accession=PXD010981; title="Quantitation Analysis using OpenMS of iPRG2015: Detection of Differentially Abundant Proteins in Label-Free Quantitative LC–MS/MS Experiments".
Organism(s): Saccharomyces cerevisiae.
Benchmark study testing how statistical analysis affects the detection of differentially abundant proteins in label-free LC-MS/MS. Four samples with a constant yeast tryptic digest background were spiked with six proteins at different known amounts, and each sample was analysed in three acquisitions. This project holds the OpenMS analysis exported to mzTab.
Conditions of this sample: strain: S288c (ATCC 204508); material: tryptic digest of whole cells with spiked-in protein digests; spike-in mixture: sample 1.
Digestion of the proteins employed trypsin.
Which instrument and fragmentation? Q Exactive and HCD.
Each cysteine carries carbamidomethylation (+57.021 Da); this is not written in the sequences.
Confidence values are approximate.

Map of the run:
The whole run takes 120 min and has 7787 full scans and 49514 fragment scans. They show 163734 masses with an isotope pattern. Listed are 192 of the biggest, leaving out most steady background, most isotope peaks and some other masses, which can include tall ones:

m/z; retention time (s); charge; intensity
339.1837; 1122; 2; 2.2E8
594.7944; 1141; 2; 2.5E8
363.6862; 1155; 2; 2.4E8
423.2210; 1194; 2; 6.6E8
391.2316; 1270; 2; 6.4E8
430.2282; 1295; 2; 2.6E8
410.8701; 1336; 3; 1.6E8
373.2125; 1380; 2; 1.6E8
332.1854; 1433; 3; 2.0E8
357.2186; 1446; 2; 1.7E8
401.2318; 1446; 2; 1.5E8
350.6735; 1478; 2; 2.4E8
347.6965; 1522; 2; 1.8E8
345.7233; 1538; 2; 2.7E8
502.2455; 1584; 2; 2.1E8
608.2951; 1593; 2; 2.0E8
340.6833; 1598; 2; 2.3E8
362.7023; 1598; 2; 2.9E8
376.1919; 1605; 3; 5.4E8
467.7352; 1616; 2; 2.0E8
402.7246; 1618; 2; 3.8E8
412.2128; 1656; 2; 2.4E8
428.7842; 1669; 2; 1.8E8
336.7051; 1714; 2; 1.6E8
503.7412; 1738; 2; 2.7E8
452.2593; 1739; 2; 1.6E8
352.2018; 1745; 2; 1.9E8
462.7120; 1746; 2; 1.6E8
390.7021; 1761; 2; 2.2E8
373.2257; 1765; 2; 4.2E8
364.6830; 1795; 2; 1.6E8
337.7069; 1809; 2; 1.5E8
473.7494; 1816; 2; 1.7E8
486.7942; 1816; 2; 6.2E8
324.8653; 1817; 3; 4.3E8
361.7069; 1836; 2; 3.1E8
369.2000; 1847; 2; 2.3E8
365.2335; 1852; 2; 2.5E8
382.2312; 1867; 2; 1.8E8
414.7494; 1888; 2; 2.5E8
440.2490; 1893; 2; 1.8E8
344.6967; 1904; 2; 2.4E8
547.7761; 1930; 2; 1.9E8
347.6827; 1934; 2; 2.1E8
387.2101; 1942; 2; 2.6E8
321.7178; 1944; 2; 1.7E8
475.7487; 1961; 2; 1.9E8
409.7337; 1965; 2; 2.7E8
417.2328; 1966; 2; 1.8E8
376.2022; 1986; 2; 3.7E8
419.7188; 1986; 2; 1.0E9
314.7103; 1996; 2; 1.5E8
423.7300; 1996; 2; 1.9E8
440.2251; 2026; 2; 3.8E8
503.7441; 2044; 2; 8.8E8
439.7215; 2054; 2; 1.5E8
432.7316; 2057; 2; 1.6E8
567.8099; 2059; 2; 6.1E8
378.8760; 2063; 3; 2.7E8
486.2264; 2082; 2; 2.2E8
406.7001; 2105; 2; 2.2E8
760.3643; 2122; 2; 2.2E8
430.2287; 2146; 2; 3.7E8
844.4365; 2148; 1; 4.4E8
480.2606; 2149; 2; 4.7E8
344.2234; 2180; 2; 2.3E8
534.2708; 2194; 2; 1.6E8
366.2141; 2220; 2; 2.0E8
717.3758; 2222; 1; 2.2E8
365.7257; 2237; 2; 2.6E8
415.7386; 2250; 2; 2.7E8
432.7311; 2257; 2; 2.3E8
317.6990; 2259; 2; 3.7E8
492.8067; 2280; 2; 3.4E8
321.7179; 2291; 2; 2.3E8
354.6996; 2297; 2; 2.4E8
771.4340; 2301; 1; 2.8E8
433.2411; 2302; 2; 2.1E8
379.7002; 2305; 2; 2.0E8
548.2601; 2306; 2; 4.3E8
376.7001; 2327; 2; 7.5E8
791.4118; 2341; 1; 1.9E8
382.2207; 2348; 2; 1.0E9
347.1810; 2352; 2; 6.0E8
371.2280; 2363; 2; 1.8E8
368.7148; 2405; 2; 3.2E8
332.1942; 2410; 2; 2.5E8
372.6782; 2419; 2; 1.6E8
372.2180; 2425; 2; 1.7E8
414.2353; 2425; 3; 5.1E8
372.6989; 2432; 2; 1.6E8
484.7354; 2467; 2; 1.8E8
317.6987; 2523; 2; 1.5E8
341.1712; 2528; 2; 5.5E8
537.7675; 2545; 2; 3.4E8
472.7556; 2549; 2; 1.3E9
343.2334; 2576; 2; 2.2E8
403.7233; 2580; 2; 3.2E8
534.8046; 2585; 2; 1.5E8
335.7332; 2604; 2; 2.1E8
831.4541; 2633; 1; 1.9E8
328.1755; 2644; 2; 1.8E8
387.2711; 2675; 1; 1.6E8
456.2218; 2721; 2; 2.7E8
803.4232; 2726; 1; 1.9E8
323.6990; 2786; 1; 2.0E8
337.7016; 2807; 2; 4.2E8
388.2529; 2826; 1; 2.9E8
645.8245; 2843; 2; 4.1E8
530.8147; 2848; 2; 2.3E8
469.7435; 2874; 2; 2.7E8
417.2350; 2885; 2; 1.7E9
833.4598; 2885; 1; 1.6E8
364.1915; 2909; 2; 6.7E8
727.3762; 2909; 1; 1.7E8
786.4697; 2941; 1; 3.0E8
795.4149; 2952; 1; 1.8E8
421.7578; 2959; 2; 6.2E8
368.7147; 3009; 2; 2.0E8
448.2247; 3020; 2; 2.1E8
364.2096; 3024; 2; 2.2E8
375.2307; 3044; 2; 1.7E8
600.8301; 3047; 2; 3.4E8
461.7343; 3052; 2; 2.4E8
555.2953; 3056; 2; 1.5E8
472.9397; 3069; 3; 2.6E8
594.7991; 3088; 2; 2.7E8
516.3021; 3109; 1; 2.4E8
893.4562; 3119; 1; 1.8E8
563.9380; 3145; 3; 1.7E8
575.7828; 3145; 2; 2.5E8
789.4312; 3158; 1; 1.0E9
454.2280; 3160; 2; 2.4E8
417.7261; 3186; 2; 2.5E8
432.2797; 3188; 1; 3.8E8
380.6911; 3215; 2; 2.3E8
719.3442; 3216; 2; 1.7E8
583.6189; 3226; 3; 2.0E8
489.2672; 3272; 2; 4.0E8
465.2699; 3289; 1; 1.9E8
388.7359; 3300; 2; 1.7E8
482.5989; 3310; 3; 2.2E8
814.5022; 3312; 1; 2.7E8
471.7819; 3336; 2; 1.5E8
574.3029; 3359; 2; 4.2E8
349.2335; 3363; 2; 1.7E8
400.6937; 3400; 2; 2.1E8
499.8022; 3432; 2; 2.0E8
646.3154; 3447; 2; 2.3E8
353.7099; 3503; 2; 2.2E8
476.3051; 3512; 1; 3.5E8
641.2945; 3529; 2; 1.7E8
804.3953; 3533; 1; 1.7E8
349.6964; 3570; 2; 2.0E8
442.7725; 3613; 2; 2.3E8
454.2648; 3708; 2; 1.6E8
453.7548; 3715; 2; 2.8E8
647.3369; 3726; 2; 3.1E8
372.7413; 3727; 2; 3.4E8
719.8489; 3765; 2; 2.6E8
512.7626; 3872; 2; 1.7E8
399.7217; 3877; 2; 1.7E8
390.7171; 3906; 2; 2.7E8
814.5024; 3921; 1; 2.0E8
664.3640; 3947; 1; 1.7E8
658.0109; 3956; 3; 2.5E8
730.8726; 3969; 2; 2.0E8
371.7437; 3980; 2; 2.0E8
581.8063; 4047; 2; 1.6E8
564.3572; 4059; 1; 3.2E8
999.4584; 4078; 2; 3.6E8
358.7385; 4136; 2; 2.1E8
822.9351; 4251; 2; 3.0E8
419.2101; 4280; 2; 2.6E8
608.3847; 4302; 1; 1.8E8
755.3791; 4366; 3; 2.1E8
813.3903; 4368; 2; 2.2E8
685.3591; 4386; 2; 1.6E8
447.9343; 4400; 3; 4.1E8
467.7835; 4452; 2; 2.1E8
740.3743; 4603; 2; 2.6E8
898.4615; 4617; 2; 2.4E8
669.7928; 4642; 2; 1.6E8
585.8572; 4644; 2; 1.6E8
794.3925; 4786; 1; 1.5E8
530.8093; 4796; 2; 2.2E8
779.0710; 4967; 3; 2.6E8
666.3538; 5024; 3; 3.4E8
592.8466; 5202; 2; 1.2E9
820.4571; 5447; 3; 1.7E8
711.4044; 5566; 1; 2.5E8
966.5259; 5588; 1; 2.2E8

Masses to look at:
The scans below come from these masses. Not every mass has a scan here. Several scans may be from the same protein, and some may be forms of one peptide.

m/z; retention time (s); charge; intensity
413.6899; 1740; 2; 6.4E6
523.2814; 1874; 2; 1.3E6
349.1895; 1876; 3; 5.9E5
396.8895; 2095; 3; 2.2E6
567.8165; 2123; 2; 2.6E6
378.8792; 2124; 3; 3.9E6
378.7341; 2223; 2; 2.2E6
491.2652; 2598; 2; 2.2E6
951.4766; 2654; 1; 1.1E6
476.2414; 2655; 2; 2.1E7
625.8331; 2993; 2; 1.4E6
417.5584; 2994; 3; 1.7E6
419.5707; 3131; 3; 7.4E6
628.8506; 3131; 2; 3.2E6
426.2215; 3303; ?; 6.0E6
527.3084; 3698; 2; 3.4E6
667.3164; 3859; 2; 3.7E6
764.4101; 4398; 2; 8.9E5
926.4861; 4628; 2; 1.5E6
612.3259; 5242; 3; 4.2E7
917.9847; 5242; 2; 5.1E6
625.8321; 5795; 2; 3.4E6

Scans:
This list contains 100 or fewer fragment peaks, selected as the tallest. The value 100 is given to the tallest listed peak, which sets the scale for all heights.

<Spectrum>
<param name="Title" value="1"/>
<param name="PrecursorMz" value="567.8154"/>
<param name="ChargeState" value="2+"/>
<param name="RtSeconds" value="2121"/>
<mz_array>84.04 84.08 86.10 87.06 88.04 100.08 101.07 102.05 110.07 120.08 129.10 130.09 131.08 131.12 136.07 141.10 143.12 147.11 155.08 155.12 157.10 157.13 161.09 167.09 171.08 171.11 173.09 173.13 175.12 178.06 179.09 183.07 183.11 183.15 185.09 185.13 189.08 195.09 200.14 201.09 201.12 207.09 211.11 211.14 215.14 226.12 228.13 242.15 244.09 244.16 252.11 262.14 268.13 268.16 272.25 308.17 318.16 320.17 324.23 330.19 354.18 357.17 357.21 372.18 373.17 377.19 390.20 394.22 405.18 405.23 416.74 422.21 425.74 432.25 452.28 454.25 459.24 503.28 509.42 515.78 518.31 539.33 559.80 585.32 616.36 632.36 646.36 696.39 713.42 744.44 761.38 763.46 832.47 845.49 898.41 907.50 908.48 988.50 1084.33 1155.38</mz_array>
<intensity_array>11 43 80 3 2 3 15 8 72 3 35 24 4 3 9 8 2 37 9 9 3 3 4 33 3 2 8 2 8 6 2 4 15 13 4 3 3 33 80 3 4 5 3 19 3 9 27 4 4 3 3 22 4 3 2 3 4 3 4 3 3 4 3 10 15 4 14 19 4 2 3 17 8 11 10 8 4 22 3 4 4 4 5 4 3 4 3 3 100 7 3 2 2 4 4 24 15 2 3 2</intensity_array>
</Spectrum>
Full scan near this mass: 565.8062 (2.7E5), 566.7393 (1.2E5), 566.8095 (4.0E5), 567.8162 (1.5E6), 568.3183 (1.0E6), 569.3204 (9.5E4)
Matched peaks: {"y1": 147.11, "y2": 262.14, "y3": 390.20, "y4": 503.28, "y5": 616.36, "y6": 713.42, "y6++": 357.21, "y7++": 425.74, "y8": 907.50, "y8++": 454.25, "b2": 228.13, "b4": 422.21, "b6": 632.36, "y1-H2O": 129.10, "y1-NH3": 130.09, "y3-H2O": 372.18, "y3-NH3": 373.17, "y6-NH3": 696.39, "y7-H2O": 832.47, "y7-H2O++": 416.74, "b2-NH3": 211.11, "b3-NH3": 268.13, "b4-NH3": 405.18, "b6-NH3++": 308.17, "a1": 87.06, "a2": 200.14, "a4": 394.22, "int IG-CO": 143.12, "int GH-CO": 167.09, "int IG": 171.11, "int PI-CO": 183.15, "int GH": 195.09, "int PI": 211.14, "int IQ": 242.15, "int QD": 244.09, "int PII": 324.23, "int IQD": 357.17, "int PIIQ": 452.28, "immonium Q-NH3": 84.04, "immonium K-NH3": 84.08, "immonium L/I": 86.10, "immonium D": 88.04, "immonium Q": 101.07, "immonium H": 110.07}
Interpretation: NIGHPIIQDK 0.99

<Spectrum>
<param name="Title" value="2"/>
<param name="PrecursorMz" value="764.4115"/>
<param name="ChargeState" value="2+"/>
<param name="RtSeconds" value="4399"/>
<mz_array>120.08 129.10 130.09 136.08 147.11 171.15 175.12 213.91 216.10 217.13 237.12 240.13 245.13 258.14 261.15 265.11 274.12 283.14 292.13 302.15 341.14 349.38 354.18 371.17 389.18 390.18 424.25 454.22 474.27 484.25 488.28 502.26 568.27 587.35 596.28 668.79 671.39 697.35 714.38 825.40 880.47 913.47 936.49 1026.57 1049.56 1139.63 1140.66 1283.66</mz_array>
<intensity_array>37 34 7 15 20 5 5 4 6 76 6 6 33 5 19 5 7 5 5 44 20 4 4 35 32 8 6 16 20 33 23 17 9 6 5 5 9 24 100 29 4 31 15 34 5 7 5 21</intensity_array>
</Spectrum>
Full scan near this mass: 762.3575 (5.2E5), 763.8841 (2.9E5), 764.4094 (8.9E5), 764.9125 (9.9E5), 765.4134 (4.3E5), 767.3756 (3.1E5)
Matched peaks: {"y1": 147.11, "y2": 261.15, "y4": 488.28, "y6": 714.38, "y8": 913.47, "y9": 1026.57, "y10": 1139.63, "b2": 245.13, "b3": 302.15, "b4": 389.18, "b5": 502.26, "y1-H2O": 129.10, "y1-NH3": 130.09, "y6-NH3": 697.35, "y7-NH3": 825.40, "b4-H2O": 371.17, "b5-H2O": 484.25, "a2": 217.13, "a5": 474.27, "int GSI-H2O": 240.13, "int GSI": 258.14, "int FGS": 292.13, "int PEN": 341.14, "int PENL": 454.22, "immonium F": 120.08}
Interpretation: PFGSILAQPENLNK 0.99

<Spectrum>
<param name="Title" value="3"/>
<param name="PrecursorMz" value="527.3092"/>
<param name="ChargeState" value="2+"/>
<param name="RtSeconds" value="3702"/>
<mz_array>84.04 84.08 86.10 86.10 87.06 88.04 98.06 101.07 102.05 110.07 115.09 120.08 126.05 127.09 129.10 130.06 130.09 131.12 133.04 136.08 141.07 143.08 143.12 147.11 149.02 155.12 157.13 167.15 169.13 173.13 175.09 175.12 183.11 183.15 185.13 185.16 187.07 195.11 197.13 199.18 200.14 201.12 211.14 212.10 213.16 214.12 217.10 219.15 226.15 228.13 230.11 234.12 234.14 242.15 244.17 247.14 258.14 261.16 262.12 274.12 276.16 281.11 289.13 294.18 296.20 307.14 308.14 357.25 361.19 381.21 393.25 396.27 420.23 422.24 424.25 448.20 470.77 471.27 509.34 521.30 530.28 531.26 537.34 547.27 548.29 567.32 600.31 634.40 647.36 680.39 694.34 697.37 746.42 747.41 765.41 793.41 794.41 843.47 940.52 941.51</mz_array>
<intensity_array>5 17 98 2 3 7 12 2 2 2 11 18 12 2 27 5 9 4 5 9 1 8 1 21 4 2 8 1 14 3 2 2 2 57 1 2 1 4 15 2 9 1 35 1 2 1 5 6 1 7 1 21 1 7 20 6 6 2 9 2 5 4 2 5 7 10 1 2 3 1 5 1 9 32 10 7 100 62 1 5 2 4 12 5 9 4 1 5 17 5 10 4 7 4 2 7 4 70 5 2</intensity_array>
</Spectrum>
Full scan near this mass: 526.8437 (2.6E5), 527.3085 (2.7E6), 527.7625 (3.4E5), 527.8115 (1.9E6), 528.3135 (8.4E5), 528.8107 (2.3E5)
Matched peaks: {"y1": 147.11, "y2": 307.14, "y3": 420.23, "y4": 548.29, "y5": 647.36, "y6": 746.42, "y7": 843.47, "y7++": 422.24, "y8": 940.52, "y8++": 470.77, "b2": 211.14, "b6": 634.40, "y1-H2O": 129.10, "y1-NH3": 130.09, "y2-H2O": 289.13, "y4-NH3": 531.26, "a2": 183.15, "int PV-CO": 169.13, "int PP": 195.11, "int PV": 197.13, "int VQ-CO": 200.14, "int VQ": 228.13, "int QL": 242.15, "int LC": 274.12, "int PPV": 294.18, "int PVV": 296.20, "int PVVQ": 424.25, "int PPVVQ": 521.30, "int PVVQL": 537.34, "int PVVQLC": 697.37, "immonium Q-NH3": 84.04, "immonium K-NH3": 84.08, "immonium L/I": 86.10, "immonium Q": 101.07, "immonium C(cam)": 133.04}
Interpretation: IPPVVQLCK 0.99

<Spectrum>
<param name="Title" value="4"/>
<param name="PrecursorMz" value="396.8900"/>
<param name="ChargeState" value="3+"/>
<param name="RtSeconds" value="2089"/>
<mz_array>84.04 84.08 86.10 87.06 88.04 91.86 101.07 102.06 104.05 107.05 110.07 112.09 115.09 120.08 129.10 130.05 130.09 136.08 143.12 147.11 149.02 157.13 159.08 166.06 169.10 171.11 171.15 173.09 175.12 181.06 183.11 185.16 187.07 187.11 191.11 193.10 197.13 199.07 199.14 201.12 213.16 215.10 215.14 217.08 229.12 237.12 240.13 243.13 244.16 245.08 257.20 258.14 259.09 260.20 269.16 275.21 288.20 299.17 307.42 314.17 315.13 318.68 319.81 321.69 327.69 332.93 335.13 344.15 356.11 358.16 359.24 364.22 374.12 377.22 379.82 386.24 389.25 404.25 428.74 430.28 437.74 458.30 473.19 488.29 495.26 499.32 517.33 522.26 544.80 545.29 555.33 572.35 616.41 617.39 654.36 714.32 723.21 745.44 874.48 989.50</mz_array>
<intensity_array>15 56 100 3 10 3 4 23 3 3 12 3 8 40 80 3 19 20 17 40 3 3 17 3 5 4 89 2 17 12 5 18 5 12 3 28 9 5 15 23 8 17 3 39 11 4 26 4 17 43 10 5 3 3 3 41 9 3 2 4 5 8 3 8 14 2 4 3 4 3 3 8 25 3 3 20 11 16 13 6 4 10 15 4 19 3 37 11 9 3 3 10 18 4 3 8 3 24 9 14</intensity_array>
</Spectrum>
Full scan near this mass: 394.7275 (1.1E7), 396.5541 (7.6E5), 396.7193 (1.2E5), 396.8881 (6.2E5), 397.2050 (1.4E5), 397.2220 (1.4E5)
Matched peaks: {"y1": 147.11, "y2": 275.21, "y3": 404.25, "y4": 517.33, "y5": 616.41, "y6": 745.44, "y7": 874.48, "y7++": 437.74, "y8": 989.50, "y8++": 495.26, "y9++": 544.80, "b2": 199.14, "b3": 314.17, "y1-H2O": 129.10, "y1-NH3": 130.09, "y2-H2O": 257.20, "y3-H2O": 386.24, "y4-H2O": 499.32, "y6-H2O++": 364.22, "y7-H2O++": 428.74, "a2": 171.15, "int VDE": 344.15, "int EEV": 358.16, "int DEE": 374.12, "immonium E-H2O": 84.04, "immonium K-NH3": 84.08, "immonium L/I": 86.10, "immonium D": 88.04, "immonium E": 102.06}
Interpretation: VVDEEVIEKK isolated at M+1 0.99

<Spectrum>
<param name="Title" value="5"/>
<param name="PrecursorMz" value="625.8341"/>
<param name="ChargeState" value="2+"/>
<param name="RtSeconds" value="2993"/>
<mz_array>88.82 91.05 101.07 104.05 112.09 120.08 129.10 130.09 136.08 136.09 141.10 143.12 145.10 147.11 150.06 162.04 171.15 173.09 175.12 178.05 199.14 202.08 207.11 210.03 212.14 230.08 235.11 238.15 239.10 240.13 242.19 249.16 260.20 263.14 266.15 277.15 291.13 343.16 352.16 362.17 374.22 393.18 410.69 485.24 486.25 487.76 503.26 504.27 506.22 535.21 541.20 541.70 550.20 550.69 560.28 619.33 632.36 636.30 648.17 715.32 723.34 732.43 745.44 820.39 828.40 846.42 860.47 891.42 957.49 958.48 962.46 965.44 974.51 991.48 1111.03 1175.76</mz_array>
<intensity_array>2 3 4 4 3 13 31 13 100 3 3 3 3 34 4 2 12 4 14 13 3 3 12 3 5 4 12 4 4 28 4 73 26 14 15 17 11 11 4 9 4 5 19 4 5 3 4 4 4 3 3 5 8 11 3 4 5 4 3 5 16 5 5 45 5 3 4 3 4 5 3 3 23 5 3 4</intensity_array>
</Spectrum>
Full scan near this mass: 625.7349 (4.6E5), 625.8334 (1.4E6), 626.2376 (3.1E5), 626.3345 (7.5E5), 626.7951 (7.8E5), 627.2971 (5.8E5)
Matched peaks: {"y1": 147.11, "y2": 260.20, "y4": 504.27, "y5": 632.36, "y6": 745.44, "y7": 860.47, "y8": 974.51, "y8++": 487.76, "b2": 277.15, "b4": 506.22, "b8": 991.48, "y1-H2O": 129.10, "y1-NH3": 130.09, "y2-H2O": 242.19, "y4-H2O": 486.25, "y8-NH3": 957.49, "a2": 249.16, "int ND-CO": 202.08, "int ND": 230.08, "int IND": 343.16, "immonium Y": 136.08}
Interpretation: YINDLKEDLK 0.99

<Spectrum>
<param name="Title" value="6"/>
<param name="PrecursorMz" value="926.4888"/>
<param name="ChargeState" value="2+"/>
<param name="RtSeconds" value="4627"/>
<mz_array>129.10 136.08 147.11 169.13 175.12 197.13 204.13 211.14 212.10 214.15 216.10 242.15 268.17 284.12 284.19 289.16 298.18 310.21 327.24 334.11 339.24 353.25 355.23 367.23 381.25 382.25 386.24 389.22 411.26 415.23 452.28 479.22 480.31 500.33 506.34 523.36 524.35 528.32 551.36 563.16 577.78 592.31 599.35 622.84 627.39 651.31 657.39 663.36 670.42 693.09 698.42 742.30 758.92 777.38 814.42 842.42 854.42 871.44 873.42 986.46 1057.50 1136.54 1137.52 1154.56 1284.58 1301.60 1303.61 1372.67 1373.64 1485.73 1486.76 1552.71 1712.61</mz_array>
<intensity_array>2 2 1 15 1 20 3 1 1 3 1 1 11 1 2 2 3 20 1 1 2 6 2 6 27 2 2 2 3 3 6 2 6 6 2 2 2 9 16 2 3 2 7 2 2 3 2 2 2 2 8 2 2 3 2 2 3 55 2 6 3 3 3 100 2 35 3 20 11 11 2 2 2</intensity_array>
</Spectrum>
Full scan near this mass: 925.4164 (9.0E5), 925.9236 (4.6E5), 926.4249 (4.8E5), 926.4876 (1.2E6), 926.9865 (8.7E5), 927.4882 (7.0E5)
Matched peaks: {"y1": 175.12, "y3": 289.16, "y8": 814.42, "y9": 871.44, "y10": 986.46, "y11": 1057.50, "y12": 1154.56, "y12++": 577.78, "y13": 1301.60, "y13++": 651.31, "y14": 1372.67, "y15": 1485.73, "b3": 268.17, "b4": 367.23, "b5": 480.31, "b6": 551.36, "b7": 698.42, "y9-NH3": 854.42, "y12-H2O": 1136.54, "y12-NH3": 1137.52, "y13-NH3": 1284.58, "a4": 339.24, "int PV-CO": 169.13, "int PV": 197.13, "int PN": 212.10, "int NT": 216.10, "int PAD": 284.12, "int PVL": 310.21, "int APVL": 381.25, "int PVLAF": 528.32}
Interpretation: VAPVLAFPADGPNNTVGGR 0.98

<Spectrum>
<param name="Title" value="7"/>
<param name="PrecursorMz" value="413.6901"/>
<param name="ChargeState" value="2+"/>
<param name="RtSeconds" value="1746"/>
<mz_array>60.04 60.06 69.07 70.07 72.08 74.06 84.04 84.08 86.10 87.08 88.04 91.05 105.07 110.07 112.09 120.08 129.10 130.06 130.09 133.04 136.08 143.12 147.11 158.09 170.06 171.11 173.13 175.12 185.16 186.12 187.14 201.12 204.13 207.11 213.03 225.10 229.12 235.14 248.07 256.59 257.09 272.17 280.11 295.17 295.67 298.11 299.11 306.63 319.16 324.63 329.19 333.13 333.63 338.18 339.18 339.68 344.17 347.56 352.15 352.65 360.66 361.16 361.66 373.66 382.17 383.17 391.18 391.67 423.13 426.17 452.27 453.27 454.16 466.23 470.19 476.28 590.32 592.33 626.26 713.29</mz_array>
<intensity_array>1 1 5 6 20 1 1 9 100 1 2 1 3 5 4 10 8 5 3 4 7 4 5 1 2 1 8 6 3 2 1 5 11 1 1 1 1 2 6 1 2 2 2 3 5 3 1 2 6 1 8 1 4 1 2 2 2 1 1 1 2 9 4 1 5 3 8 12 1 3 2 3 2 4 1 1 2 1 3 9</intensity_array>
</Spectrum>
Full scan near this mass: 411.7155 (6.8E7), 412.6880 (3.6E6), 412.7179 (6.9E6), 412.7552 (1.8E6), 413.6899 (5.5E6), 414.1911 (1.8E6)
Matched peaks: {"y1": 147.11, "y2": 204.13, "y3": 319.16, "y4": 466.23, "y5": 626.26, "y6": 713.29, "b2": 201.12, "y1-H2O": 129.10, "y1-NH3": 130.09, "y2-H2O": 186.12, "a2": 173.13, "int SC": 248.07, "int CFD": 423.13, "immonium S": 60.04, "immonium K-NH3": 84.08, "immonium L/I": 86.10, "immonium D": 88.04, "immonium F": 120.08, "immonium C(cam)": 133.04}
Interpretation: ISCFDGK 0.99

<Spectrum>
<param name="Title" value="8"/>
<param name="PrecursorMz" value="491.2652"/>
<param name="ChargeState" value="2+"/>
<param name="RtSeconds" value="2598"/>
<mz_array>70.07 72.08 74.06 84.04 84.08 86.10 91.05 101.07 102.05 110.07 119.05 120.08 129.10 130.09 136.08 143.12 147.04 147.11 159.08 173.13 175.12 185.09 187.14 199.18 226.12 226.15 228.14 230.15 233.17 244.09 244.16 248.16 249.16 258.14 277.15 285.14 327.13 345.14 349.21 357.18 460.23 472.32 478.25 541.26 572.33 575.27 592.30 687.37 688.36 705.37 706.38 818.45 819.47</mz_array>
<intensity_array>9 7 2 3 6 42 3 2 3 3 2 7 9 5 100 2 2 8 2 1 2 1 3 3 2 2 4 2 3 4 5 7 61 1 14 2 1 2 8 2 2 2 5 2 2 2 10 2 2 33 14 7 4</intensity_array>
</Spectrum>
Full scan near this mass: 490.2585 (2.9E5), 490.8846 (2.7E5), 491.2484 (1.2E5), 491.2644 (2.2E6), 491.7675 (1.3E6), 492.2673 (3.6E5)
Matched peaks: {"y1": 147.11, "y2": 248.16, "y3": 349.21, "y4": 478.25, "y5": 592.30, "y6": 705.37, "y7": 818.45, "b2": 277.15, "y1-H2O": 129.10, "y1-NH3": 130.09, "y2-H2O": 230.15, "y4-H2O": 460.23, "y5-NH3": 575.27, "y6-H2O": 687.37, "y6-NH3": 688.36, "a2": 249.16, "int LN": 228.14, "int NE": 244.09, "int NET": 345.14, "int LNE": 357.18, "immonium T": 74.06, "immonium E-H2O": 84.04, "immonium K-NH3": 84.08, "immonium L/I": 86.10, "immonium E": 102.05, "immonium Y": 136.08}
Interpretation: YLLNETTK 0.99

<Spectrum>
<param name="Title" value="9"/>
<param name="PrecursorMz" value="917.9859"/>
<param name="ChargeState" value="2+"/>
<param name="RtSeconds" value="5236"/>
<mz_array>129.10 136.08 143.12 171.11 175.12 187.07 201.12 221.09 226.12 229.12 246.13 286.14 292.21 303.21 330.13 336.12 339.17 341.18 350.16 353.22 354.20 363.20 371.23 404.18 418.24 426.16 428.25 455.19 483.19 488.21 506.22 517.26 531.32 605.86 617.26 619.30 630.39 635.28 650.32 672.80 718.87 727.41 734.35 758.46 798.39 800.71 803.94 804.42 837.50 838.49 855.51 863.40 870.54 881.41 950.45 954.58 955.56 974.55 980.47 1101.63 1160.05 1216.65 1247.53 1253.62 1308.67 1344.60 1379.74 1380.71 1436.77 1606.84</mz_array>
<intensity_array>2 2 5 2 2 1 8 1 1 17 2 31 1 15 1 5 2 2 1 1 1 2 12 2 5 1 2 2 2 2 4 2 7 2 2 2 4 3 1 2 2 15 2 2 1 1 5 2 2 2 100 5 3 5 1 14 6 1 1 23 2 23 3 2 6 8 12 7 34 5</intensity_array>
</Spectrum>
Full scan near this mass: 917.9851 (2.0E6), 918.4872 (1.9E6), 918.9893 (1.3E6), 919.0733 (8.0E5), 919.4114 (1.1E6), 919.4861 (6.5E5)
Matched peaks: {"y2": 303.21, "y3": 418.24, "y4": 531.32, "y5": 630.39, "y6": 758.46, "y7": 855.51, "y8": 954.58, "y9": 1101.63, "y10": 1216.65, "y11": 1379.74, "y12": 1436.77, "y12++": 718.87, "y14": 1606.84, "y14++": 803.94, "b2": 229.12, "b3": 286.14, "b6": 619.30, "b7": 734.35, "b8": 881.41, "b9": 980.47, "y1-H2O": 129.10, "y7-H2O": 837.50, "y7-NH3": 838.49, "b8-H2O": 863.40, "a2": 201.12, "int GI-CO": 143.12, "int GI": 171.11, "int EG": 187.07, "int GY": 221.09, "int PQ": 226.12, "int GYD": 336.12, "int YDF": 426.16, "int GYDF": 483.19, "immonium Y": 136.08}
Interpretation: VEGIGYDFVPQVLDRK 0.99

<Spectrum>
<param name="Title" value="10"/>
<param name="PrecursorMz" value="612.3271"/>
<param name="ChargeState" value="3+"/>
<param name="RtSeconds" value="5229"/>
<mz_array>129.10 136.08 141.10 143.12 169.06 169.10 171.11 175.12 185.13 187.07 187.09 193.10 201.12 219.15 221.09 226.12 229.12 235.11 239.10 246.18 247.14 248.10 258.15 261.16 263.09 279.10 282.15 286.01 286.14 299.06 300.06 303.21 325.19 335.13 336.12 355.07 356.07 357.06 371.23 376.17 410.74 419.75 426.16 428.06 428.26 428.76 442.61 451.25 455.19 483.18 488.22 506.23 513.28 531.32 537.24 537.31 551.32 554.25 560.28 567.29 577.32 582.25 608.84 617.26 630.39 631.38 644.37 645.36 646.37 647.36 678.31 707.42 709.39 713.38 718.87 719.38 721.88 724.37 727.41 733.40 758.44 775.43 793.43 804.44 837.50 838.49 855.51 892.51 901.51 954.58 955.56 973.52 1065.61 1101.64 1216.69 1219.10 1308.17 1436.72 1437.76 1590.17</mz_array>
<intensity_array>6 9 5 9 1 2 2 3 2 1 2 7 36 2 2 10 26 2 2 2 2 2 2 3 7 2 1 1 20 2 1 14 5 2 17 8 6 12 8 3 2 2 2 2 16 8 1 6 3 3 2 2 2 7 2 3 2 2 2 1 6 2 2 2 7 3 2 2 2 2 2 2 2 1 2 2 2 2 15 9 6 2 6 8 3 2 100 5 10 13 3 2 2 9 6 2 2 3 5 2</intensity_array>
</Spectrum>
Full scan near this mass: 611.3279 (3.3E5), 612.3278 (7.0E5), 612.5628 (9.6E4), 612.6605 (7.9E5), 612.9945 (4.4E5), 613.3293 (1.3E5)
Same neutral mass as scan 9, in a different charge state and at about the same time. Shared peaks include that scan's b3, y2, y4, y5, y7, y8, y9 and y12++.
Matched peaks: {"y2": 303.21, "y4": 531.32, "y5": 630.39, "y6": 758.44, "y7": 855.51, "y7++": 428.26, "y8": 954.58, "y9": 1101.64, "y9++": 551.32, "y10": 1216.69, "y10++": 608.84, "y12++": 718.87, "y13++": 775.43, "b2": 229.12, "b3": 286.14, "y1-H2O": 129.10, "y7-H2O": 837.50, "y7-NH3": 838.49, "y7-NH3++": 419.75, "a2": 201.12, "a3": 258.15, "int GI-CO": 143.12, "int EG-H2O": 169.06, "int GI": 171.11, "int EG": 187.07, "int FV-CO": 219.15, "int PQ": 226.12, "int FV": 247.14, "int YD": 279.10, "int VPQ": 325.19, "int GYD": 336.12, "int YDF": 426.16, "immonium Y": 136.08}
Interpretation: VEGIGYDFVPQVLDRK 0.99

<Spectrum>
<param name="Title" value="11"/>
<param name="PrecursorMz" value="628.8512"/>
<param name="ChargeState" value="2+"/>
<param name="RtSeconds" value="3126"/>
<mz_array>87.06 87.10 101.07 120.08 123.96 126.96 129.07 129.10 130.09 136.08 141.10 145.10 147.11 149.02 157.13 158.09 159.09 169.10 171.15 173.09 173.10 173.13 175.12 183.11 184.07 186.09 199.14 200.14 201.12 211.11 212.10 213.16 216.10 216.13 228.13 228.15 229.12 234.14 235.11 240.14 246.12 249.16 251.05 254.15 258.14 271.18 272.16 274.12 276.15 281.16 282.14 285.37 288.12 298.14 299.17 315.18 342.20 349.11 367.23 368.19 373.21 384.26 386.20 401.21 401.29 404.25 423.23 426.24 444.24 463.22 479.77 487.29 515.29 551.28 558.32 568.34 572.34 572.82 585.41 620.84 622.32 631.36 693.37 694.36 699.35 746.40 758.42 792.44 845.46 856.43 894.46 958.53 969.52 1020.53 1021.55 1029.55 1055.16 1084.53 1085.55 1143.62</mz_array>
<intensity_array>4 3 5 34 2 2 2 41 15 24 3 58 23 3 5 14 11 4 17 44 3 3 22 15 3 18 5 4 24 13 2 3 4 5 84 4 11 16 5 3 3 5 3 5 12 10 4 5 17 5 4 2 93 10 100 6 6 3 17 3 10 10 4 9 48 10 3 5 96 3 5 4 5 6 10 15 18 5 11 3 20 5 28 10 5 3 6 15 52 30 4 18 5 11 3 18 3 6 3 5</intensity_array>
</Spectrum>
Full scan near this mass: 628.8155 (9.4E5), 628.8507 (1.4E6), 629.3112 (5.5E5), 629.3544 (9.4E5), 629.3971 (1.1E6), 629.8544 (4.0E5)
Matched peaks: {"y1": 147.11, "y2": 276.15, "y4": 444.24, "y5": 572.34, "y6": 758.42, "y7": 845.46, "y7++": 423.23, "y8": 958.53, "y8++": 479.77, "y9": 1029.55, "y9++": 515.29, "y10": 1143.62, "b2": 228.13, "b3": 299.17, "y1-H2O": 129.10, "y1-NH3": 130.09, "y2-H2O": 258.14, "y4-H2O": 426.24, "b2-NH3": 211.11, "b3-H2O": 281.16, "b3-NH3": 282.14, "a2": 200.14, "a3": 271.18, "int AIS-H2O": 254.15, "int AIS": 272.16, "int NAIS": 386.20, "immonium N": 87.06, "immonium W": 159.09}
Interpretation: INAISWKPAEK 0.99

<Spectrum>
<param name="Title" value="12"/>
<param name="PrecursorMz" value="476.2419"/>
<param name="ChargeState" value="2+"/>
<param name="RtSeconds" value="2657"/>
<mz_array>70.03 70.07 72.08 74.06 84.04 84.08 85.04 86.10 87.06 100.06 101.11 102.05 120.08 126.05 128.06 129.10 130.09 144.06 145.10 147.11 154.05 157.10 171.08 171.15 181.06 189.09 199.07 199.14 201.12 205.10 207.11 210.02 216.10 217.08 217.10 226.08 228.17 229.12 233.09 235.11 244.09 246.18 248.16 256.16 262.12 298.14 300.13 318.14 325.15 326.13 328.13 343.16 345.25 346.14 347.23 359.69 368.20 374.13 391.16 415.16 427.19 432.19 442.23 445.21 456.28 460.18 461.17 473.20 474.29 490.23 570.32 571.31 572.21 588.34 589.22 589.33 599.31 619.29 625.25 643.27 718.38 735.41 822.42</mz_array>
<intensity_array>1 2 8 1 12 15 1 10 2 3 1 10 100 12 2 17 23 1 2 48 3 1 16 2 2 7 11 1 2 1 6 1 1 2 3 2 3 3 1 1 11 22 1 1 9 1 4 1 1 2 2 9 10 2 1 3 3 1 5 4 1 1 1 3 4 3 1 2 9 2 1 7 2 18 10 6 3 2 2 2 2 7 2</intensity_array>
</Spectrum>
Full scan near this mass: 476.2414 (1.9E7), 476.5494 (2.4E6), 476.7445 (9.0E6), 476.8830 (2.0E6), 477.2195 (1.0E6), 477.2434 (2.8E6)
Matched peaks: {"y1": 147.11, "y2": 246.18, "y3": 345.25, "y4": 474.29, "y5": 588.34, "y6": 735.41, "y6++": 368.20, "b2": 217.08, "y1-H2O": 129.10, "y1-NH3": 130.09, "y2-H2O": 228.17, "y4-H2O": 456.28, "y5-H2O": 570.32, "y5-NH3": 571.31, "y6-NH3": 718.38, "y6-NH3++": 359.69, "b2-H2O": 199.07, "b3-H2O": 346.14, "b4-H2O": 460.18, "b4-NH3": 461.17, "b5-H2O": 589.22, "a1": 102.05, "a2": 189.09, "int VV-CO": 171.15, "int VV": 199.14, "int EV-CO": 201.12, "int SF-CO": 207.11, "int NE-CO": 216.10, "int SF-H2O": 217.10, "int NE-H2O": 226.08, "int EV": 229.12, "int SF": 235.11, "int NE": 244.09, "int FN": 262.12, "int NEV-H2O": 325.15, "int NEV": 343.16, "int FNE": 391.16, "int NEVV": 442.23, "int FNEV": 490.23, "immonium V": 72.08, "immonium E-H2O": 84.04, "immonium K-NH3": 84.08, "immonium N": 87.06, "immonium K": 101.11, "immonium F": 120.08}
Interpretation: ESFNEVVK 0.99

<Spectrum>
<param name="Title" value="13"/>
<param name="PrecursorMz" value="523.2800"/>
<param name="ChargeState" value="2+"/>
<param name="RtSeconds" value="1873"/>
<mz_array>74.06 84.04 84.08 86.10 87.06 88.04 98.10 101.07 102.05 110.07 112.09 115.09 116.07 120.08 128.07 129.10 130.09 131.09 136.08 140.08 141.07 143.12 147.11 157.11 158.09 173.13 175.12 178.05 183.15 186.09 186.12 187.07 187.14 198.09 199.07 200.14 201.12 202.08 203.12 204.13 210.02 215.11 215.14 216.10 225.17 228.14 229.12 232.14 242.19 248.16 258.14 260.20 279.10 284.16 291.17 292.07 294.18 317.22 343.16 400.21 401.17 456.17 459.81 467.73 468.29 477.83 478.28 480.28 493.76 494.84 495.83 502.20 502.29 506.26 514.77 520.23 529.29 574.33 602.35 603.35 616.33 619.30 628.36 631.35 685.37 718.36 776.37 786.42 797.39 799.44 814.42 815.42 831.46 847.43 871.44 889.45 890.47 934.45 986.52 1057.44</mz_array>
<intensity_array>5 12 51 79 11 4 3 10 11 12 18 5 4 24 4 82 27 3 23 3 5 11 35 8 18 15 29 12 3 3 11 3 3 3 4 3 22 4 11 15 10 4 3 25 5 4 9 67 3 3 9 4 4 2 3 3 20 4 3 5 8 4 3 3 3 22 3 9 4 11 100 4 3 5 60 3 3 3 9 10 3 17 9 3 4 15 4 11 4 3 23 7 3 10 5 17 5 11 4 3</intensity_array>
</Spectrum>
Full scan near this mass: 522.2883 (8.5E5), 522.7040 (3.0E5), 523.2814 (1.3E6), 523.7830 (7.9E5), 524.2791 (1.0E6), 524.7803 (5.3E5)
Matched peaks: {"y1": 175.12, "y2": 232.14, "y6": 616.33, "y7": 776.37, "y8": 889.45, "b4": 529.29, "b5": 628.36, "b6": 685.37, "b7": 814.42, "b8": 871.44, "y1-H2O": 157.11, "y1-NH3": 158.09, "y2-NH3": 215.11, "y4-NH3": 401.17, "b7-NH3": 797.39, "a7": 786.42, "precursor-NH3++": 514.77, "int VGEG": 343.16, "immonium E-H2O": 84.04, "immonium L/I": 86.10, "immonium E": 102.05, "immonium R-NH3": 112.09}
Interpretation: RLCVVGEGR 0.99

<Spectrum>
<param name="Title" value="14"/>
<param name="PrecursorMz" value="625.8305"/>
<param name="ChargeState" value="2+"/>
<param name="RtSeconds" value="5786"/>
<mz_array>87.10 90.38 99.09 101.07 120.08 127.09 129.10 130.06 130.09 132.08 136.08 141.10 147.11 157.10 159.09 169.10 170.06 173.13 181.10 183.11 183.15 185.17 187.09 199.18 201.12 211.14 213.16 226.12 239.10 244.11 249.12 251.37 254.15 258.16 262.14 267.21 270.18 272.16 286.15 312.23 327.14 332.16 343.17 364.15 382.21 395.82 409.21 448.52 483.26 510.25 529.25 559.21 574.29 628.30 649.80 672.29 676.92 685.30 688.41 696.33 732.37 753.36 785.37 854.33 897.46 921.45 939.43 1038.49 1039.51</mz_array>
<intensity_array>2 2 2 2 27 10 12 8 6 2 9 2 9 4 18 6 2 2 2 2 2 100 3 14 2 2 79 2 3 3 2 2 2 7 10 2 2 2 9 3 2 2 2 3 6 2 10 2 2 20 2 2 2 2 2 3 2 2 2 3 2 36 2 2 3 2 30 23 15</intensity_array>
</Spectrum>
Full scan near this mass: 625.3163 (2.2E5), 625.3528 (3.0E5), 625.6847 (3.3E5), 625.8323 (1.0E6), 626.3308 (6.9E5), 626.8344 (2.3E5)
Matched peaks: {"y1": 147.11, "y2": 262.14, "y3": 409.21, "y4": 510.25, "y5": 696.33, "y6": 753.36, "y7": 939.43, "y8": 1038.49, "b2": 213.16, "b3": 312.23, "y1-H2O": 129.10, "y1-NH3": 130.09, "a2": 185.17, "int WG": 244.11, "int TF": 249.12, "int VW-CO": 258.16, "int VW": 286.15, "int VWG": 343.17, "int TFD": 364.15, "int VWGW": 529.25, "immonium F": 120.08, "immonium W": 159.09}
Interpretation: VIVWGWTFDK 0.99

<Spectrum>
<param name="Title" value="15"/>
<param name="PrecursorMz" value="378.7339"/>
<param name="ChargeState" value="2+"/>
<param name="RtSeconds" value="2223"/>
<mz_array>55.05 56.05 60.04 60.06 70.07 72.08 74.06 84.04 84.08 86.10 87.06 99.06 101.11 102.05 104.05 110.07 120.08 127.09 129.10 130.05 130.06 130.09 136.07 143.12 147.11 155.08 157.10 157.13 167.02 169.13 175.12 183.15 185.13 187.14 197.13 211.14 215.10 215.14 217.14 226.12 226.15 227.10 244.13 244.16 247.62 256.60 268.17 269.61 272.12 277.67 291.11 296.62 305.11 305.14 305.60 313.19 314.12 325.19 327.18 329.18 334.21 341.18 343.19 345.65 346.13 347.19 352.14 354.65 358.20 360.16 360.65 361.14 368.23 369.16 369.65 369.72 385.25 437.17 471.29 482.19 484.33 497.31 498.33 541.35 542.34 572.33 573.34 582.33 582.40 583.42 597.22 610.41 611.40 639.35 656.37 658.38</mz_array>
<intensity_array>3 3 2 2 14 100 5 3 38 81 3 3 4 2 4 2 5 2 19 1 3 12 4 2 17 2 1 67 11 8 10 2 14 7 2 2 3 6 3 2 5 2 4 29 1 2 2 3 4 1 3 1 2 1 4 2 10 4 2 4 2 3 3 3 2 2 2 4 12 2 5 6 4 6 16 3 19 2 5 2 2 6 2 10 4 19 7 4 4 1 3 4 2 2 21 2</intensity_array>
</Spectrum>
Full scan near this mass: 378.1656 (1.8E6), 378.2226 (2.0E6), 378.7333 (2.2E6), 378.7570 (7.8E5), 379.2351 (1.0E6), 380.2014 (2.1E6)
Matched peaks: {"y1": 147.11, "y2": 244.16, "y3": 358.20, "y4": 471.29, "y5": 572.33, "b2": 185.13, "y1-H2O": 129.10, "y1-NH3": 130.09, "y2-H2O": 226.15, "y3-NH3": 341.18, "y5-H2O++": 277.67, "y6-H2O++": 334.21, "b3-H2O": 268.17, "a2": 157.13, "precursor-H2O++": 369.72, "int INP": 325.19, "immonium P": 70.07, "immonium T": 74.06, "immonium K-NH3": 84.08, "immonium L/I": 86.10, "immonium N": 87.06, "immonium K": 101.11}
Interpretation: ALTINPK 0.95

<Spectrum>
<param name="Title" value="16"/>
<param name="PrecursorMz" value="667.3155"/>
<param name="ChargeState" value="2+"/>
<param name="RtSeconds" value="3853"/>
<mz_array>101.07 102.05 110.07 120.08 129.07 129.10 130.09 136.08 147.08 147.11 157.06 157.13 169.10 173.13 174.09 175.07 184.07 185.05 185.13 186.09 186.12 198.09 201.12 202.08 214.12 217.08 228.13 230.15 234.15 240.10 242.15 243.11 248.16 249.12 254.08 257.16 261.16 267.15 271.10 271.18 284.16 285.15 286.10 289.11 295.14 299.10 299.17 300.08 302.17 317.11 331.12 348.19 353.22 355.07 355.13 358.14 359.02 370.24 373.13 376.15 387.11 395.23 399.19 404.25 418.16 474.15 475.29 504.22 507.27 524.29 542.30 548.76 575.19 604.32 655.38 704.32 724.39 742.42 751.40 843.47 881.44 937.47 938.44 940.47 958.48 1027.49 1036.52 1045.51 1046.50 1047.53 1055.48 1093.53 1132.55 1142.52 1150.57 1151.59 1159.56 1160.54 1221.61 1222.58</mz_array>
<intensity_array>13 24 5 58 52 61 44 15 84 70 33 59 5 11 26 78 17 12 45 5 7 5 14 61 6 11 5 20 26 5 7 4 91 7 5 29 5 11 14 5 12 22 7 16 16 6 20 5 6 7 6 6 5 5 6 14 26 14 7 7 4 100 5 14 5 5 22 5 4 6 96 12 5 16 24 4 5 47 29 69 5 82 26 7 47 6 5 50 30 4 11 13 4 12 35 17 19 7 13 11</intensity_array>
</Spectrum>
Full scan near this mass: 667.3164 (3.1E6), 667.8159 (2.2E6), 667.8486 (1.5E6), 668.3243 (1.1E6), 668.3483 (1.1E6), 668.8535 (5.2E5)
Matched peaks: {"y1": 147.11, "y2": 248.16, "y3": 395.23, "y4": 542.30, "y5": 655.38, "y6": 742.42, "y7": 843.47, "y8": 958.48, "y9": 1045.51, "y10": 1159.56, "b2": 175.07, "b3": 289.11, "b4": 376.15, "y1-H2O": 129.10, "y1-NH3": 130.09, "y2-H2O": 230.15, "y4-H2O": 524.29, "y8-H2O": 940.47, "y9-H2O": 1027.49, "y10-NH3": 1142.52, "b2-H2O": 157.06, "b3-H2O": 271.10, "b4-H2O": 358.14, "b5-NH3": 474.15, "b6-NH3": 575.19, "a2": 147.08, "int SI-CO": 173.13, "int SN-CO": 174.09, "int SN-H2O": 184.07, "int SI": 201.12, "int SN": 202.08, "int DT": 217.08, "int FT": 249.12, "int IF": 261.16, "int FF-CO": 267.15, "int TSI-H2O": 284.16, "int FF": 295.14, "int NSD-H2O": 299.10, "int TSI": 302.17, "int NSD": 317.11, "int SIF": 348.19, "int NSDT": 418.16, "immonium F": 120.08}
Interpretation: SSNSDTSIFFTK 0.99

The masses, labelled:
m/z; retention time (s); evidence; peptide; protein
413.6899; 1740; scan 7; ISCFDGK; AIP1
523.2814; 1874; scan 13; RLCVVGEGR; AIP1
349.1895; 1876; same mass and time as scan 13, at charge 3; RLCVVGEGR; AIP1
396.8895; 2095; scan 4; VVDEEVIEKK isolated at M+1; DBP3
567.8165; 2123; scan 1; NIGHPIIQDK; RPB3
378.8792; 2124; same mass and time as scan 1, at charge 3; NIGHPIIQDK; RPB3
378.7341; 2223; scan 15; ALTINPK; CNS1
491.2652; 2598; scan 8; YLLNETTK; SOL3
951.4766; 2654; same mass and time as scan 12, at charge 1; ESFNEVVK; NHP2
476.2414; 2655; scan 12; ESFNEVVK; NHP2
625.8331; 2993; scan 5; YINDLKEDLK; STO1
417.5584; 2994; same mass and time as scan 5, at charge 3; YINDLKEDLK; STO1
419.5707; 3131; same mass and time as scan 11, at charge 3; INAISWKPAEK; AIP1
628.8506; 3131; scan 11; INAISWKPAEK; AIP1
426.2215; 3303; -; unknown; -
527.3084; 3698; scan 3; IPPVVQLCK; STO1
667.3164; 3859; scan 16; SSNSDTSIFFTK; OST3
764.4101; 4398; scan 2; PFGSILAQPENLNK; CYS4
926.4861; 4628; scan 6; VAPVLAFPADGPNNTVGGR; YHR097C
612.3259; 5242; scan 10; VEGIGYDFVPQVLDRK; CYS4
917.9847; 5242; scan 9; VEGIGYDFVPQVLDRK; CYS4
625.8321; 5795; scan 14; VIVWGWTFDK; AIP1

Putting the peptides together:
- Scans 2, 9 and 10: 2 peptides of Cystathionine beta-synthase (CYS4, P32582). These scans cover residues 222-235 and 243-258 of its 507 residues.
- Scans 3 and 5: 2 peptides of Nuclear cap-binding protein complex subunit 1 (STO1, P34160). These scans cover residues 29-37 and 657-666 of its 861 residues.
- Scans 7, 11, 13 and 14: 4 peptides of Actin-interacting protein 1 (AIP1, P46680). These scans cover residues 90-99, 130-138, 231-237 and 534-544 of its 615 residues.